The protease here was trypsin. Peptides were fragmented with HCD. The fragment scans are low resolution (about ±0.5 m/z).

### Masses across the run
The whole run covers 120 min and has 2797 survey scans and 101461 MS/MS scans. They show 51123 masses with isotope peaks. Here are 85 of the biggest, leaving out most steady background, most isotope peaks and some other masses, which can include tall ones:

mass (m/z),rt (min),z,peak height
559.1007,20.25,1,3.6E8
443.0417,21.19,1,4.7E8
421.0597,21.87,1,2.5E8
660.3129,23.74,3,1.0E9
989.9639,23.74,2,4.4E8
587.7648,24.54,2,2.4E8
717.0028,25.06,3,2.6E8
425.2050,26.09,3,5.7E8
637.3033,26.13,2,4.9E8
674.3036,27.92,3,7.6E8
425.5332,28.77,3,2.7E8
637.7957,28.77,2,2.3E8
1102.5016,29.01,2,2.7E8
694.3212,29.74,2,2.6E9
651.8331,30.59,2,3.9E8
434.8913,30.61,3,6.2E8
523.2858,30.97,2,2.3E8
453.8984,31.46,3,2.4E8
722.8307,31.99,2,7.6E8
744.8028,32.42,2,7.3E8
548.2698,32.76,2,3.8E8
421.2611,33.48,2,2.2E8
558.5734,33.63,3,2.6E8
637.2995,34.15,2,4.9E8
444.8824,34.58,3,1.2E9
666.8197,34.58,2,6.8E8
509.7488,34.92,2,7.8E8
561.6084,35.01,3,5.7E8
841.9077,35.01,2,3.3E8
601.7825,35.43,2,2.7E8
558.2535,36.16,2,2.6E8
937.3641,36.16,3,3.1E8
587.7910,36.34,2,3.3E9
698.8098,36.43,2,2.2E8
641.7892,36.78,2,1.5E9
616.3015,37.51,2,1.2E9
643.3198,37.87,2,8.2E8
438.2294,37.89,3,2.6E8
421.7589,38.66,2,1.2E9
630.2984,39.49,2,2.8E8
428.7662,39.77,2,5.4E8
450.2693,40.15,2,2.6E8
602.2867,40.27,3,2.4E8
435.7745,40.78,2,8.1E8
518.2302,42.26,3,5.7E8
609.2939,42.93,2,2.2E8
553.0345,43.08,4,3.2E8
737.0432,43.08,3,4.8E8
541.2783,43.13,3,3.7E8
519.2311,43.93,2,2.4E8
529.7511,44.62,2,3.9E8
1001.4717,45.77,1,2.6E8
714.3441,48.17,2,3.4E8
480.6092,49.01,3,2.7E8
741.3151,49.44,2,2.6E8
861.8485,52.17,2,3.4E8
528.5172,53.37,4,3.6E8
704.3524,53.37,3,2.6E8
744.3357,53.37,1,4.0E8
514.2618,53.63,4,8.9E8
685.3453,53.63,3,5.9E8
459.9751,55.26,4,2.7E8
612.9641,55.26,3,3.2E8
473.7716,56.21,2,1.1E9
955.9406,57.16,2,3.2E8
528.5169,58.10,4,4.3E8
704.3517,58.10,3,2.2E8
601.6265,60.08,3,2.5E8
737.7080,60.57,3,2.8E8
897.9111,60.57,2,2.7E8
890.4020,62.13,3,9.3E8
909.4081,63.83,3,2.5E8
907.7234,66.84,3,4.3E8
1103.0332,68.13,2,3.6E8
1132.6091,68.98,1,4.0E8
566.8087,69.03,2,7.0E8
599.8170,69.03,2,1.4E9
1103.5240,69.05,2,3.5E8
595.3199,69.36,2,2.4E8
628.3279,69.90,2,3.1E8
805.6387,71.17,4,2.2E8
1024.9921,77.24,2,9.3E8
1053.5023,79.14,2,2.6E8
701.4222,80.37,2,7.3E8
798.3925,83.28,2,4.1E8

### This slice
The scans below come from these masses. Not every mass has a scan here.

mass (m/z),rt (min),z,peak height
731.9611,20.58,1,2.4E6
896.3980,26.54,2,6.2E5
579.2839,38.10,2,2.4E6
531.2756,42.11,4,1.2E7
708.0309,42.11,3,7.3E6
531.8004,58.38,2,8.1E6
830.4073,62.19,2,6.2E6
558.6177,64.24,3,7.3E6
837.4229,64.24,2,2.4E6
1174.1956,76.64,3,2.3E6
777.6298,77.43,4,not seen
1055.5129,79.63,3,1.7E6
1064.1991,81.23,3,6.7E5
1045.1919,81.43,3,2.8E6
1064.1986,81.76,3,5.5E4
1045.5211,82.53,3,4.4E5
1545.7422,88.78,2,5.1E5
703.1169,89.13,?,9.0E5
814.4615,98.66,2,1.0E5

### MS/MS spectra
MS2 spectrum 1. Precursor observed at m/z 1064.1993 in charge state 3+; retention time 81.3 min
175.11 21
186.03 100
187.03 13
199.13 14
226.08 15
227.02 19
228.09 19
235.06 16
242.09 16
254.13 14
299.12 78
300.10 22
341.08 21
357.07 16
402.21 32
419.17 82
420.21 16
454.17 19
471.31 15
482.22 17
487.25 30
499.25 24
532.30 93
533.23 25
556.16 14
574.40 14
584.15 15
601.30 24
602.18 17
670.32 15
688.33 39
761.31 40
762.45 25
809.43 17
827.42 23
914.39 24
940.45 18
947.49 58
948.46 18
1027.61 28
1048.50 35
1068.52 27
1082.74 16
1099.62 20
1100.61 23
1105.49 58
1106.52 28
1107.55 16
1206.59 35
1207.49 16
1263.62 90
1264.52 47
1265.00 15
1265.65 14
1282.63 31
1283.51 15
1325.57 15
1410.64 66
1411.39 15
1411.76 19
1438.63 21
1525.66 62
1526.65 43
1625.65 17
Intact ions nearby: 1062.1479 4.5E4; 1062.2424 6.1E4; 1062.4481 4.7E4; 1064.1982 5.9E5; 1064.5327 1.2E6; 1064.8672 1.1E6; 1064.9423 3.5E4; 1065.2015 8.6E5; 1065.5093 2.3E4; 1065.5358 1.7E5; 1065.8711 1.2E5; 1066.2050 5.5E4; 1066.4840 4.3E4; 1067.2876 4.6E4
Best match: unassigned

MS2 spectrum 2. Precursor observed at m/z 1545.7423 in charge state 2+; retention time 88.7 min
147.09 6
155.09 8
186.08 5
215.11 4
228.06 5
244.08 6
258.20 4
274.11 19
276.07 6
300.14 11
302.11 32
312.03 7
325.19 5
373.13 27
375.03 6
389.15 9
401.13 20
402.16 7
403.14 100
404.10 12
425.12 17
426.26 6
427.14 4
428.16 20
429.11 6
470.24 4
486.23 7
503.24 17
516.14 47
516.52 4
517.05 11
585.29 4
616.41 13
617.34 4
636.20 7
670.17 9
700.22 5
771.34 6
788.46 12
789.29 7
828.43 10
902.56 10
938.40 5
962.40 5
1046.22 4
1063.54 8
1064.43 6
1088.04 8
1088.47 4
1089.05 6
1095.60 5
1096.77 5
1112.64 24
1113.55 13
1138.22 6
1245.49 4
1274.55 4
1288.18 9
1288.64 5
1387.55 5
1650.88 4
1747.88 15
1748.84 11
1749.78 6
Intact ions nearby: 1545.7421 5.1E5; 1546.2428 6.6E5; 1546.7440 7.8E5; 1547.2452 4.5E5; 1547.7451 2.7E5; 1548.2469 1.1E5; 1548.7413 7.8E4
Best match: C[Pyro-carbamidomethyl]VC[Carbamidomethyl]LPGFVPSDKPNYC[Carbamidomethyl]TPLNTALNLEK, 0.75; alternatively something else, 0.25
Interpreted peaks:
147.09 → y1 +K
276.07 → y2 +E
389.15 → y3 +L
503.24 → y4 +N
616.41 → y5 +L
788.46 → y7 +TA
902.56 → y8 +N
1112.64 → y10 +PL
1650.88 → y14
1747.88 → y15 +P
938.40 → y16++ +K
1088.04 → y19++ +PSD
1288.18 → y23++
403.14 → b3 +C[Pyro-carbamidomethyl]VC[Carbamidomethyl]
516.14 → b4 +L
670.17 → b6 +PG
258.20 → y2-H2O
486.23 → y4-NH3
771.34 → y7-NH3
1095.60 → y10-NH3
215.11 → a2
375.03 → a3
585.29 → a5
404.10 → b3 isotope
617.34 → y5 isotope
1113.55 → y10 isotope
1748.84 → y15 isotope

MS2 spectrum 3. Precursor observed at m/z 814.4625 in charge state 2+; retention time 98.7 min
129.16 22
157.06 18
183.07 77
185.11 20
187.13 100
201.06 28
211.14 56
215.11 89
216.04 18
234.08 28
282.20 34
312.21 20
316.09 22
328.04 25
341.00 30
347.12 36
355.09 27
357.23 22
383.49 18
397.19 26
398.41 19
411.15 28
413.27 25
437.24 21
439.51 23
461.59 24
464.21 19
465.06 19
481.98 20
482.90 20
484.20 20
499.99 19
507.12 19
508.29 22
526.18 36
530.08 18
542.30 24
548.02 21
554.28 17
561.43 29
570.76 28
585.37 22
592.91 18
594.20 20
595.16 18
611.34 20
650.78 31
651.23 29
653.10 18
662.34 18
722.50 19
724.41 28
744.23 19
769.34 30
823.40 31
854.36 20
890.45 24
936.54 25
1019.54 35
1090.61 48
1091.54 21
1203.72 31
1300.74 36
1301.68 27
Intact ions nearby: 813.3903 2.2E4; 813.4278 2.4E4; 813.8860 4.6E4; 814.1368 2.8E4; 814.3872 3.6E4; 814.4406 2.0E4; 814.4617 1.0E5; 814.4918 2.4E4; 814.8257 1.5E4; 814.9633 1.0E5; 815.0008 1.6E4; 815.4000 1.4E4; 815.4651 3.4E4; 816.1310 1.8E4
Best match: DVLPLAEDITTILSK, 0.99
Interpreted peaks:
234.08 → y2 +SK
347.12 → y3 +L
561.43 → y5 +TI
662.34 → y6 +T
890.45 → y8 +DI
1019.54 → y9 +E
1090.61 → y10 +A
1203.72 → y11 +L
1300.74 → y12 +P
650.78 → y12++
215.11 → b2 +DV
129.16 → y1-H2O
187.13 → a2
397.19 → a4
1091.54 → y10 isotope
1301.68 → y12 isotope

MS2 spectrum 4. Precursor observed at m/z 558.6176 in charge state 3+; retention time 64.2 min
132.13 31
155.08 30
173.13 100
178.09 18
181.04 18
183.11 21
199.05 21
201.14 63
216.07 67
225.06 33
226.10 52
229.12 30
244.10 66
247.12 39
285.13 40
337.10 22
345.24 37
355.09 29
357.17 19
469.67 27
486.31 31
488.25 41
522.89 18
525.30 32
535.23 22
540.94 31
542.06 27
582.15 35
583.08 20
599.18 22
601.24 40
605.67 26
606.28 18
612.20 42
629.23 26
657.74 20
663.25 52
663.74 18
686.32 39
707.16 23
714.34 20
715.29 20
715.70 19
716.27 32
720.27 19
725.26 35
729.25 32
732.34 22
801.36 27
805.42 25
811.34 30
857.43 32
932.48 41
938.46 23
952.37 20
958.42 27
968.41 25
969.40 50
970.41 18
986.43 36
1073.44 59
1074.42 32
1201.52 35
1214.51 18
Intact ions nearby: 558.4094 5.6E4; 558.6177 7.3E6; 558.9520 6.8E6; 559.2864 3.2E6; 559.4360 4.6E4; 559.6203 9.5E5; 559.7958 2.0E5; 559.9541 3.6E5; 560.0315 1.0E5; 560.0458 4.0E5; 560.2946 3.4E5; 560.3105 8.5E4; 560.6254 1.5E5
Best match: LSQEFHSLEDKLDL, 0.99
Interpreted peaks:
132.13 → y1 +L
247.12 → y2 +D
488.25 → y4 +KL
732.34 → y6 +ED
932.48 → y8 +SL
535.23 → y9++ +H
201.14 → b2 +LS
657.74 → b11++
229.12 → y2-H2O
715.29 → y6-NH3
183.11 → b2-H2O
811.34 → b7-H2O
173.13 → a2

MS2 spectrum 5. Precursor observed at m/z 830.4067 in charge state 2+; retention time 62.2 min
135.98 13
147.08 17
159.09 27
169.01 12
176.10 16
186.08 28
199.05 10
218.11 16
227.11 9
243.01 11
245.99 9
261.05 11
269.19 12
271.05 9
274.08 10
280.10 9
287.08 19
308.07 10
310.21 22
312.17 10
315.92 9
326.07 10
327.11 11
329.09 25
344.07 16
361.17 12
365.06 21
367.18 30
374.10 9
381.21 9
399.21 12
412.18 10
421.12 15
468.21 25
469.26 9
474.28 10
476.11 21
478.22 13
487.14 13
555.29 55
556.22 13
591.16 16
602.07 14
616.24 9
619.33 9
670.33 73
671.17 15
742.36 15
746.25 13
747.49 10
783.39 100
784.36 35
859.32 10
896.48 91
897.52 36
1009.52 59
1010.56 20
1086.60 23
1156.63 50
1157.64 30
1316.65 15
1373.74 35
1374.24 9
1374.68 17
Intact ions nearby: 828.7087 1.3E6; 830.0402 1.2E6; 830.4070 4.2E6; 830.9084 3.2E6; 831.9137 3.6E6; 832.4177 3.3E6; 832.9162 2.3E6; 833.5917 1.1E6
Best match: TGQGC[Carbamidomethyl]FLIIDSTGYK, 0.99
Interpreted peaks:
147.08 → y1 +K
310.21 → y2 +Y
367.18 → y3 +G
468.21 → y4 +T
555.29 → y5 +S
670.33 → y6 +D
783.39 → y7 +I
896.48 → y8 +I
1009.52 → y9 +L
1156.63 → y10 +F
1316.65 → y11 +C[Carbamidomethyl]
1373.74 → y12 +G
159.09 → b2 +TG
287.08 → b3 +Q
344.07 → b4 +G
269.19 → b3-H2O
326.07 → b4-H2O
327.11 → b4-NH3
487.14 → b5-NH3
746.25 → b7-H2O
859.32 → b8-H2O
476.11 → a5
135.98 → immonium Y
469.26 → y4 isotope
556.22 → y5 isotope
671.17 → y6 isotope
784.36 → y7 isotope
897.52 → y8 isotope
1010.56 → y9 isotope
1157.64 → y10 isotope

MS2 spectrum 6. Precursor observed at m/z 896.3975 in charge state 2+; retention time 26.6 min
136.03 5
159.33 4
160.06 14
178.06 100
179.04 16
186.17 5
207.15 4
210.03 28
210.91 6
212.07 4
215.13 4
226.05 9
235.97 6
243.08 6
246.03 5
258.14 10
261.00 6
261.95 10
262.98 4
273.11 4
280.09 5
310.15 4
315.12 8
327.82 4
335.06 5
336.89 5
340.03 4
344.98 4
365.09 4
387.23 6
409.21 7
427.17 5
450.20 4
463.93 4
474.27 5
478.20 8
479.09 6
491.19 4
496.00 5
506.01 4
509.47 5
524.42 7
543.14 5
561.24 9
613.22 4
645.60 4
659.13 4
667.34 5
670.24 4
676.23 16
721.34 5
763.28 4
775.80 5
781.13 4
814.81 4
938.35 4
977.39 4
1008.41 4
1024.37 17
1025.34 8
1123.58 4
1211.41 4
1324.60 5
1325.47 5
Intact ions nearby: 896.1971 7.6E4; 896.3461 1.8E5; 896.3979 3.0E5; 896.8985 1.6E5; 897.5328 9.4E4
Best match: LEPQNSVSSEETDDNK, 0.90
Interpreted peaks:
261.00 → y2 +NK
491.19 → y4 +DD
721.34 → y6 +ET
1024.37 → y9 +SSE
1123.58 → y10 +V
1324.60 → y12 +NS
340.03 → b3 +LEP
226.05 → b2-NH3
450.20 → b4-H2O
215.13 → a2
1025.34 → y9 isotope
1325.47 → y12 isotope

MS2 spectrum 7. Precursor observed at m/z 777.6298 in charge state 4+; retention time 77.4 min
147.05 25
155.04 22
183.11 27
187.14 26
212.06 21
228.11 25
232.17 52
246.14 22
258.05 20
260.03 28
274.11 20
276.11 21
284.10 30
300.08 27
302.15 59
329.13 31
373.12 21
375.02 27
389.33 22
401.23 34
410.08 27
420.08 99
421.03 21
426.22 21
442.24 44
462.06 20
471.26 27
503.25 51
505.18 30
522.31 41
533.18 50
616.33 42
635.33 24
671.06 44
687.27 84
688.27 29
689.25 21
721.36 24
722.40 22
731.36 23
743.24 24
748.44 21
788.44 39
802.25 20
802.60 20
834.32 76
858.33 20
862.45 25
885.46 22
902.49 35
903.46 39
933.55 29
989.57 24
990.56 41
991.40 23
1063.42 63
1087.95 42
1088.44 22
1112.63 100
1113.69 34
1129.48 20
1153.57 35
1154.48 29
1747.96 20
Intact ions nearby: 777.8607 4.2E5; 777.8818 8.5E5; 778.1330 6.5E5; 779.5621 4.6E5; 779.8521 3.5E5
Best match: C[Carbamidomethyl]VC[Carbamidomethyl]LPGFVPSDKPNYC[Carbamidomethyl]TPLNTALNLEK, 0.99
Interpreted peaks:
147.05 → y1 +K
276.11 → y2 +E
389.33 → y3 +L
503.25 → y4 +N
616.33 → y5 +L
788.44 → y7 +TA
902.49 → y8 +N
1112.63 → y10 +PL
1747.96 → y15
1087.95 → y19++
260.03 → b2 +C[Carbamidomethyl]V
420.08 → b3 +C[Carbamidomethyl]
533.18 → b4 +L
687.27 → b6 +PG
834.32 → b7 +F
885.46 → y8-NH3
989.57 → b17-H2O++
232.17 → a2
505.18 → a4
421.03 → b3 isotope
688.27 → b6 isotope
1113.69 → y10 isotope

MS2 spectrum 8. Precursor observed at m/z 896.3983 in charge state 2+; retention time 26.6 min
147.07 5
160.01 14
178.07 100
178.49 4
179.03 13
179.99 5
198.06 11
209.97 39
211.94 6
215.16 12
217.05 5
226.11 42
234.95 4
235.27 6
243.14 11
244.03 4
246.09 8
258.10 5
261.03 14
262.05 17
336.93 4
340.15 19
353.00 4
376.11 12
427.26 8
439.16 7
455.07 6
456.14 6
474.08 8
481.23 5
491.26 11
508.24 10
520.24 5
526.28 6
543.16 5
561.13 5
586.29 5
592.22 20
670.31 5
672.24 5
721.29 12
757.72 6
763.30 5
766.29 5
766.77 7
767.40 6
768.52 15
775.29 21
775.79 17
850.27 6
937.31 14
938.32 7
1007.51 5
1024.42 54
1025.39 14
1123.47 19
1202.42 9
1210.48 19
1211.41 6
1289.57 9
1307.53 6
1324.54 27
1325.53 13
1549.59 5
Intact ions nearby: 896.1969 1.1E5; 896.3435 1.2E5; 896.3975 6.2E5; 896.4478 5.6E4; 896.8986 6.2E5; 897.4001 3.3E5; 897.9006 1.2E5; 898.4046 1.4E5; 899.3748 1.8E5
The same precursor as scan 6 and at about the same time. Recurring here: scan 6's b3, y2, y4, y6, y9, y10 and y12.
Best match: LEPQNSVSSEETDDNK, 0.99
Interpreted peaks:
147.07 → y1 +K
261.03 → y2 +N
376.11 → y3 +D
491.26 → y4 +D
592.22 → y5 +T
721.29 → y6 +E
850.27 → y7 +E
937.31 → y8 +S
1024.42 → y9 +S
1123.47 → y10 +V
1210.48 → y11 +S
1324.54 → y12 +N
1549.59 → y14 +PQ
775.29 → y14++
243.14 → b2 +LE
340.15 → b3 +P
768.52 → b7
474.08 → y4-NH3
1007.51 → y9-NH3
1307.53 → y12-NH3
215.16 → a2
938.32 → y8 isotope
1025.39 → y9 isotope
1211.41 → y11 isotope
1325.53 → y12 isotope

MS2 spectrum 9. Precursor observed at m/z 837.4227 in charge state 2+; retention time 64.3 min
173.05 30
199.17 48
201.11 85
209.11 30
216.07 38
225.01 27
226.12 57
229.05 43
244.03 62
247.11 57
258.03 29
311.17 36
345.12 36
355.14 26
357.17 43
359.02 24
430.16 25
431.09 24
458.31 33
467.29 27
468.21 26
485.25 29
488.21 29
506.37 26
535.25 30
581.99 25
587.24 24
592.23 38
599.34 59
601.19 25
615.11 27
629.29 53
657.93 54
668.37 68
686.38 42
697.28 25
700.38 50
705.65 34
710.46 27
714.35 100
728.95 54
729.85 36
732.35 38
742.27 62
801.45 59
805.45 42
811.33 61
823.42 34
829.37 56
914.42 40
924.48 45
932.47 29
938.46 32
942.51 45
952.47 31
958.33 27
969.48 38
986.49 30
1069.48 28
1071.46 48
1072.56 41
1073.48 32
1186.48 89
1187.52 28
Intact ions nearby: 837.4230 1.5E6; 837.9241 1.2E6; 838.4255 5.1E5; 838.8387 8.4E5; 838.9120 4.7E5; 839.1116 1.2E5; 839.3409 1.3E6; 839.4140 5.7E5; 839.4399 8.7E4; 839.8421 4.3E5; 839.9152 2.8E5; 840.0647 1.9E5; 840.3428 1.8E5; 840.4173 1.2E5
Same neutral mass as scan 4, at another charge and at about the same time. Recurring here: that scan's b2, y2, y4, y6, y8 and y9++.
Best match: LSQEFHSLEDKLDL, 0.99
Interpreted peaks:
247.11 → y2 +DL
488.21 → y4 +KL
732.35 → y6 +ED
932.47 → y8 +SL
1069.48 → y9 +H
535.25 → y9++
201.11 → b2 +LS
458.31 → b4 +QE
742.27 → b6 +FH
829.37 → b7 +S
942.51 → b8 +L
1071.46 → b9 +E
1186.48 → b10 +D
311.17 → b3-H2O
587.24 → b5-H2O
811.33 → b7-H2O
924.48 → b8-H2O
173.05 → a2
430.16 → a4
1072.56 → b9 isotope
1187.52 → b10 isotope

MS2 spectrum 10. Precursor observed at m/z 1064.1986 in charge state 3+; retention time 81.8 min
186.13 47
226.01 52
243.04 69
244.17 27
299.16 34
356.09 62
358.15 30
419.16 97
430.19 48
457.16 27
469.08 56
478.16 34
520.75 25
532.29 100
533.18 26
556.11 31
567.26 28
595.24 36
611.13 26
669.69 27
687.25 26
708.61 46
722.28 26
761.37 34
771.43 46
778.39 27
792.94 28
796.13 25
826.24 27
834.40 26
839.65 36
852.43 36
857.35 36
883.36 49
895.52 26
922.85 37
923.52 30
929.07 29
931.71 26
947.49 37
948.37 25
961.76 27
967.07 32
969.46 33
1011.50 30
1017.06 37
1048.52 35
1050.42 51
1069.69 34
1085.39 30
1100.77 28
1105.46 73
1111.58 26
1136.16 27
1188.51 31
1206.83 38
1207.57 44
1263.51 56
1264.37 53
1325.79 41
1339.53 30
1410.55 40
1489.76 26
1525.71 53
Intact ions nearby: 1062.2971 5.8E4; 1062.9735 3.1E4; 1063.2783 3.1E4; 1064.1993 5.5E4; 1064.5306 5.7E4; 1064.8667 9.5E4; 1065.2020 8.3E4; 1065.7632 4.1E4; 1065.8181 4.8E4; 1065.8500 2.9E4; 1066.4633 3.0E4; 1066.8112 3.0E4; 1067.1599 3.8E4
Best match: [Carbamidomethyl]-ANLLSPFGKNPELQVDFGTGTGEGGDIPFR, 0.70; alternatively something else, 0.30
Interpreted peaks:
419.16 → y3 +PFR
532.29 → y4 +I
761.37 → y7 +GGD
947.49 → y9 +GE
1048.52 → y10 +T
1105.46 → y11 +G
1263.51 → y13 +GT
1410.55 → y14 +F
1525.71 → y15 +D
243.04 → b2 +[Carbamidomethyl]-AN
356.09 → b3 +L
469.08 → b4 +L
556.11 → b5 +S
857.35 → b8 +PFG
687.25 → y6-NH3
226.01 → b2-NH3
533.18 → y4 isotope
948.37 → y9 isotope
1264.37 → y13 isotope

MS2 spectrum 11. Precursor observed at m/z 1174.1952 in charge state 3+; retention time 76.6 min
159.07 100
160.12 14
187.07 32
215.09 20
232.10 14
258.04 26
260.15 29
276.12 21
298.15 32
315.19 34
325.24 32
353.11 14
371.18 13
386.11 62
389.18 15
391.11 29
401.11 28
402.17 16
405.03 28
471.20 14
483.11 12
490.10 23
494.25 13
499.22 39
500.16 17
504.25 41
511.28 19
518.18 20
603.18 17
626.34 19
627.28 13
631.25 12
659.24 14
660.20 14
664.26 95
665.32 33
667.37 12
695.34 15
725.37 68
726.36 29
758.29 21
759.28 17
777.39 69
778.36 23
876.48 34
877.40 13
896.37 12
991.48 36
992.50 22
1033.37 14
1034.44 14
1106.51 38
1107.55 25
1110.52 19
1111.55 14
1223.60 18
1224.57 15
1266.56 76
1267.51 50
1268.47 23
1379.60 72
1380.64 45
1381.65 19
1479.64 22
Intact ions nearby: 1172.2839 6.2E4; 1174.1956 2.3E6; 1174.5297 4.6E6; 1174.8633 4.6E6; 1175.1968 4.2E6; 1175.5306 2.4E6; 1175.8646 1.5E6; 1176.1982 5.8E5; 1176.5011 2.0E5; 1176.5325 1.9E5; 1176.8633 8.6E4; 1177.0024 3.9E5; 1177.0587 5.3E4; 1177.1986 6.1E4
Best match: DVWKPVPC[Carbamidomethyl]QIC[Carbamidomethyl]VC[Carbamidomethyl]DNGNVLC[Carbamidomethyl]DDVIC[Carbamidomethyl]DELK, 0.99
Interpreted peaks:
260.15 → y2 +LK
389.18 → y3 +E
504.25 → y4 +D
664.26 → y5 +C[Carbamidomethyl]
777.39 → y6 +I
876.48 → y7 +V
991.48 → y8 +D
1106.51 → y9 +D
1266.56 → y10 +C[Carbamidomethyl]
1379.60 → y11 +L
215.09 → b2 +DV
401.11 → b3 +W
626.34 → b5 +KP
725.37 → b6 +V
1110.52 → b9 +PC[Carbamidomethyl]Q
1223.60 → b10 +I
371.18 → y3-H2O
511.28 → b4-H2O
187.07 → a2
159.07 → immonium W
665.32 → y5 isotope
726.36 → b6 isotope
778.36 → y6 isotope
877.40 → y7 isotope
992.50 → y8 isotope
1107.55 → y9 isotope
1111.55 → b9 isotope
1224.57 → b10 isotope
1267.51 → y10 isotope
1380.64 → y11 isotope

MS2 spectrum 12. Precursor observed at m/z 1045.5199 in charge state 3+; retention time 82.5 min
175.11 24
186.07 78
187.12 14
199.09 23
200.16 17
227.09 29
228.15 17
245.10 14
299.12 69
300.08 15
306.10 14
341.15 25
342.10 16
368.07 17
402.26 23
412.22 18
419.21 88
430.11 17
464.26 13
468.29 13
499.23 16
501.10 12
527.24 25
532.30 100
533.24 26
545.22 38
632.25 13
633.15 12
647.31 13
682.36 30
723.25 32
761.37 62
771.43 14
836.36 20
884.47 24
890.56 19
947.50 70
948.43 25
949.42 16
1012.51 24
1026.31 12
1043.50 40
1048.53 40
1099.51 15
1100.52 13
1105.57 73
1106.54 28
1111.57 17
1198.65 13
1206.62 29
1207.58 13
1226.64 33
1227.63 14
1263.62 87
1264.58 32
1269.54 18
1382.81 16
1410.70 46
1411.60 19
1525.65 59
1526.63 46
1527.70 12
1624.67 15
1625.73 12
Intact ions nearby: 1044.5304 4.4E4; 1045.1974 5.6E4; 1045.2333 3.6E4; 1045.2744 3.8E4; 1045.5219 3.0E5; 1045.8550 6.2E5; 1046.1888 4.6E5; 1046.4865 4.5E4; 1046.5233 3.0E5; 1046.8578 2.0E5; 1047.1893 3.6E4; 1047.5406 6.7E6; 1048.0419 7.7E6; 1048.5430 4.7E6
Best match: ANLLSPFGKN[Deamidated]PELQVDFGTGTGEGGDIPFR, 0.90
Interpreted peaks:
175.11 → y1 +R
419.21 → y3 +PF
532.30 → y4 +I
647.31 → y5 +D
761.37 → y7 +GG
890.56 → y8 +E
947.50 → y9 +G
1048.53 → y10 +T
1105.57 → y11 +G
1206.62 → y12 +T
1263.62 → y13 +G
632.25 → y13++
1410.70 → y14 +F
1525.65 → y15 +D
1624.67 → y16 +V
186.07 → b2 +AN
299.12 → b3 +L
412.22 → b4 +L
499.23 → b5 +S
1043.50 → b10
1269.54 → b12 +PE
1382.81 → b13 +L
402.26 → y3-NH3
533.24 → y4 isotope
948.43 → y9 isotope
1106.54 → y11 isotope
1207.58 → y12 isotope
1264.58 → y13 isotope
1411.60 → y14 isotope
1526.63 → y15 isotope
1625.73 → y16 isotope

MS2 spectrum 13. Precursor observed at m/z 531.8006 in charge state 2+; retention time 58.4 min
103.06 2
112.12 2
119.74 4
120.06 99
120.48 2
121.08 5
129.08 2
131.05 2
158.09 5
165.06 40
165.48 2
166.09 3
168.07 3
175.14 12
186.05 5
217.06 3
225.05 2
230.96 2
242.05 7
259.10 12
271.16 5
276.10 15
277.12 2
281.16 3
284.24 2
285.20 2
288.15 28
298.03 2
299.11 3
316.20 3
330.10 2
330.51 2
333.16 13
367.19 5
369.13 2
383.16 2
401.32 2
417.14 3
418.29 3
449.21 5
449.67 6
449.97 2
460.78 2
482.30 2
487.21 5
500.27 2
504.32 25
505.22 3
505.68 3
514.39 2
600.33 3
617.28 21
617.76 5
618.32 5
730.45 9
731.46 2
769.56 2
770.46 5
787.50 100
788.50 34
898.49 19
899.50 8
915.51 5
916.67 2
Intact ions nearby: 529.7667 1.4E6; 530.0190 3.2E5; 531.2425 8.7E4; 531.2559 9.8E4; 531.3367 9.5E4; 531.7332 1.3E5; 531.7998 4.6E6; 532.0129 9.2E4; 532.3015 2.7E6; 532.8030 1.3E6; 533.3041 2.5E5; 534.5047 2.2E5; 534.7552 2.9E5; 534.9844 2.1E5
Best match: FQGLISELR, 0.99
Interpreted peaks:
175.14 → y1 +R
288.15 → y2 +L
417.14 → y3 +E
504.32 → y4 +S
617.28 → y5 +I
730.45 → y6 +L
787.50 → y7 +G
915.51 → y8 +Q
276.10 → b2 +FQ
333.16 → b3 +G
158.09 → y1-NH3
271.16 → y2-NH3
487.21 → y4-NH3
600.33 → y5-NH3
770.46 → y7-NH3
898.49 → y8-NH3
259.10 → b2-NH3
316.20 → b3-NH3
505.22 → y4 isotope
731.46 → y6 isotope
788.50 → y7 isotope
899.50 → y8-NH3 isotope
916.67 → y8 isotope

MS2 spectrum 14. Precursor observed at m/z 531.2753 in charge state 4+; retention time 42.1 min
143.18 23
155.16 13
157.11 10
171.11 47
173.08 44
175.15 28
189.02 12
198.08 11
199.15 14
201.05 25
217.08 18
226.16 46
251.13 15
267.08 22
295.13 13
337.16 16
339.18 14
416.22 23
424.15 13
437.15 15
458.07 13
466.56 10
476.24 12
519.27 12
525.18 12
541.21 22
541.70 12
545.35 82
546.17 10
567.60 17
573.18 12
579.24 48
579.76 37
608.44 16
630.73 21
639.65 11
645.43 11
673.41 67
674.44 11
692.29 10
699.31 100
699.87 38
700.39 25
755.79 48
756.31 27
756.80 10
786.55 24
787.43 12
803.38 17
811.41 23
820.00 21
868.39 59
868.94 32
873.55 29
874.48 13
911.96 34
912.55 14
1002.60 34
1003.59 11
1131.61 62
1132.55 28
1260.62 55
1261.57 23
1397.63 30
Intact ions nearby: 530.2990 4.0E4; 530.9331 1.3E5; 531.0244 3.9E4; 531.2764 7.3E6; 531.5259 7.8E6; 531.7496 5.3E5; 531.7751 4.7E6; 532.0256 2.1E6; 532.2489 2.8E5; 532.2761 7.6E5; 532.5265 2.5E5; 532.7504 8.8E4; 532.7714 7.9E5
Best match: VAESPQLHEEESLKEQLR, 0.99
Interpreted peaks:
175.15 → y1 +R
416.22 → y3 +QL
545.35 → y4 +E
673.41 → y5 +K
786.55 → y6 +L
873.55 → y7 +S
1002.60 → y8 +E
1131.61 → y9 +E
1260.62 → y10 +E
630.73 → y10++
1397.63 → y11 +H
699.31 → y11++
755.79 → y12++ +L
820.00 → y13++ +Q
868.39 → y14++ +P
579.24 → y14+++
911.96 → y15++ +S
608.44 → y15+++
171.11 → b2 +VA
157.11 → y1-H2O
143.18 → a2
546.17 → y4 isotope
674.44 → y5 isotope
787.43 → y6 isotope
874.48 → y7 isotope
1003.59 → y8 isotope
1132.55 → y9 isotope
1261.57 → y10 isotope

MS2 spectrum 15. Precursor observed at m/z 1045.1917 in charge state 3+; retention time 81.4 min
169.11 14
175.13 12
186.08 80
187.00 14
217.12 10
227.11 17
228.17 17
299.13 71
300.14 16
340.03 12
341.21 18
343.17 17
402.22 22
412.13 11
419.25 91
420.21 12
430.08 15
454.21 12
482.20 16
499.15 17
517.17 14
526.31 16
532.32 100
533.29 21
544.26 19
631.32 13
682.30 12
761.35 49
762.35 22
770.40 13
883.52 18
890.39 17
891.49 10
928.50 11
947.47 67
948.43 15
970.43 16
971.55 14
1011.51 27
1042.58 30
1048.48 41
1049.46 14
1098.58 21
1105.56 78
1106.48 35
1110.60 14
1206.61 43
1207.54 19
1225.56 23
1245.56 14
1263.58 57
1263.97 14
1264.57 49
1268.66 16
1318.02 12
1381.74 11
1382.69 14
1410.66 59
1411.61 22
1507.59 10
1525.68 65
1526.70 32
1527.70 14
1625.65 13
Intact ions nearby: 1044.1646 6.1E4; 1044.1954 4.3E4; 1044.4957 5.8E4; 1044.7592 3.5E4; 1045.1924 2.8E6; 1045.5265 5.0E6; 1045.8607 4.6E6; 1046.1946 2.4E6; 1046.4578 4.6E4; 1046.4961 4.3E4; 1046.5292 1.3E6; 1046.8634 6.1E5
Compared with scan 12, the neutral mass is about 0.98 Da lighter. Recurring here: scan 12's y8, y9, y10, y11, y12, y13, y14 and y15.
Best match: ANLLSPFGKNPELQVDFGTGTGEGGDIPFR, 0.99
Interpreted peaks:
175.13 → y1 +R
419.25 → y3 +PF
532.32 → y4 +I
761.35 → y7 +GGD
890.39 → y8 +E
947.47 → y9 +G
1048.48 → y10 +T
1105.56 → y11 +G
1206.61 → y12 +T
1263.58 → y13 +G
1410.66 → y14 +F
1525.68 → y15 +D
1318.02 → y25++
186.08 → b2 +AN
299.13 → b3 +L
412.13 → b4 +L
499.15 → b5 +S
928.50 → b9
1042.58 → b10 +N
1268.66 → b12 +PE
1381.74 → b13 +L
402.22 → y3-NH3
1245.56 → y13-H2O
169.11 → b2-NH3
482.20 → b5-NH3
420.21 → y3 isotope
533.29 → y4 isotope
762.35 → y7 isotope
891.49 → y8 isotope
948.43 → y9 isotope
1049.46 → y10 isotope
1106.48 → y11 isotope
1207.54 → y12 isotope
1411.61 → y14 isotope
1526.70 → y15 isotope

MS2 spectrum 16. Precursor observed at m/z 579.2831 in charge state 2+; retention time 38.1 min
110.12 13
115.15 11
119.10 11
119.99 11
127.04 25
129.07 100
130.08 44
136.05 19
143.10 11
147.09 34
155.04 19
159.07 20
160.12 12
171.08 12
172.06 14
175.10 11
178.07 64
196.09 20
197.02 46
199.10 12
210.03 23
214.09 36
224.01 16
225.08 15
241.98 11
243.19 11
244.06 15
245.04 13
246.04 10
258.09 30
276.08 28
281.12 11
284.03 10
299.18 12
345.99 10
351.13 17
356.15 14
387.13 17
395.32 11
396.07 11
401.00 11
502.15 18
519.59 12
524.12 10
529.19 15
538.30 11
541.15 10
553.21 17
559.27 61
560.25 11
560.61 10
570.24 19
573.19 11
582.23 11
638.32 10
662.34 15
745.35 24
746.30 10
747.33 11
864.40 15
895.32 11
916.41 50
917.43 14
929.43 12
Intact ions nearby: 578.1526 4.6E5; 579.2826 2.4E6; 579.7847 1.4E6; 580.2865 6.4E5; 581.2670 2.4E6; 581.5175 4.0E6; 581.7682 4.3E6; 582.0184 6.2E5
Best match: QLGNWGPEEK, 0.99
Interpreted peaks:
147.09 → y1 +K
276.08 → y2 +E
502.15 → y4 +PE
559.27 → y5 +G
745.35 → y6 +W
916.41 → y8 +GN
299.18 → b3 +QLG
129.07 → y1-H2O
258.09 → y2-H2O
387.13 → y3-H2O
281.12 → b3-H2O
582.23 → b5-NH3
638.32 → b6-H2O
864.40 → b8-H2O
214.09 → a2
570.24 → prec-H2O++
159.07 → immonium W
560.25 → y5 isotope
746.30 → y6 isotope
917.43 → y8 isotope

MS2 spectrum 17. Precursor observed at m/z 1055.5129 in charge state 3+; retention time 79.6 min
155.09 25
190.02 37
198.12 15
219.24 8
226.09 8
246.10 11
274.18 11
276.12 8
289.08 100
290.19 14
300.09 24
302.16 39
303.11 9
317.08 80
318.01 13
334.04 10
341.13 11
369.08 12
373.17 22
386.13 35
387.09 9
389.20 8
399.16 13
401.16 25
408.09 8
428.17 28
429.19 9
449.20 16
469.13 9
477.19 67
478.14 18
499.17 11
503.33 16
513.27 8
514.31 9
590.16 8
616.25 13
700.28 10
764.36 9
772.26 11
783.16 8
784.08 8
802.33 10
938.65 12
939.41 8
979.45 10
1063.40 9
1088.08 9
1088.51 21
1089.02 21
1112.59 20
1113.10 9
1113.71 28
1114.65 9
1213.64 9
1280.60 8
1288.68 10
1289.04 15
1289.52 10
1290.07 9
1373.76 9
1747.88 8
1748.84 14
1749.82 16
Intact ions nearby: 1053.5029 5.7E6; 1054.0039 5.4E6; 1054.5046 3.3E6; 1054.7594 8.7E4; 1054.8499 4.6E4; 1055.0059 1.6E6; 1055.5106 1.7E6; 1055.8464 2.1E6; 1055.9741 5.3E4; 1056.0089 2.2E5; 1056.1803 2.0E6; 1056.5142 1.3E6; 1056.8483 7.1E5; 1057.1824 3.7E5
Against scan 7, this peptide measures about 57.03 Da heavier. Shared peaks include scan 7's y2, y3, y4, y5, y10 and y15. Shifted by that mass: scan 7's b2 to 317.08, b3 to 477.19, b4 to 590.16.
Best match: [Carbamidomethyl]-C[Carbamidomethyl]VC[Carbamidomethyl]LPGFVPSDKPNYC[Carbamidomethyl]TPLNTALNLEK, 0.75; alternatively something else, 0.25
Interpreted peaks:
276.12 → y2 +EK
389.20 → y3 +L
503.33 → y4 +N
616.25 → y5 +L
1112.59 → y10
1213.64 → y11 +T
1373.76 → y12 +C[Carbamidomethyl]
1747.88 → y15 +PNY
938.65 → y16++ +K
1088.51 → y19++ +PSD
317.08 → b2 +[Carbamidomethyl]-C[Carbamidomethyl]V
477.19 → b3 +C[Carbamidomethyl]
590.16 → b4 +L
190.02 → a1
289.08 → a2
449.20 → a3
478.14 → b3 isotope

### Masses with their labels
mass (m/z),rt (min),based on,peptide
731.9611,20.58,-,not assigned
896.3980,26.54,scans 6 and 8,LEPQNSVSSEETDDNK
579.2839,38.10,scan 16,QLGNWGPEEK
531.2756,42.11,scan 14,VAESPQLHEEESLKEQLR
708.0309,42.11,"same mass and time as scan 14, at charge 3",VAESPQLHEEESLKEQLR
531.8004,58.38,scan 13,FQGLISELR
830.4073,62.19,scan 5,TGQGC[Carbamidomethyl]FLIIDSTGYK
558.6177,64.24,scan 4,LSQEFHSLEDKLDL
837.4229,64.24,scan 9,LSQEFHSLEDKLDL
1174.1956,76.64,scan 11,DVWKPVPC[Carbamidomethyl]QIC[Carbamidomethyl]VC[Carbamidomethyl]DNGNVLC[Carbamidomethyl]DDVIC[Carbamidomethyl]DELK
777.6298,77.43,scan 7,C[Carbamidomethyl]VC[Carbamidomethyl]LPGFVPSDKPNYC[Carbamidomethyl]TPLNTALNLEK
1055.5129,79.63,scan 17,[Carbamidomethyl]-C[Carbamidomethyl]VC[Carbamidomethyl]LPGFVPSDKPNYC[Carbamidomethyl]TPLNTALNLEK (uncertain)
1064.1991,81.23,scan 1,not assigned
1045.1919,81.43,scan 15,ANLLSPFGKNPELQVDFGTGTGEGGDIPFR
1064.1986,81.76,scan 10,[Carbamidomethyl]-ANLLSPFGKNPELQVDFGTGTGEGGDIPFR (uncertain)
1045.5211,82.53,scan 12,ANLLSPFGKN[Deamidated]PELQVDFGTGTGEGGDIPFR
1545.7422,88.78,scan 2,C[Pyro-carbamidomethyl]VC[Carbamidomethyl]LPGFVPSDKPNYC[Carbamidomethyl]TPLNTALNLEK (uncertain)
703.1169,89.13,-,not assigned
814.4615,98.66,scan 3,DVLPLAEDITTILSK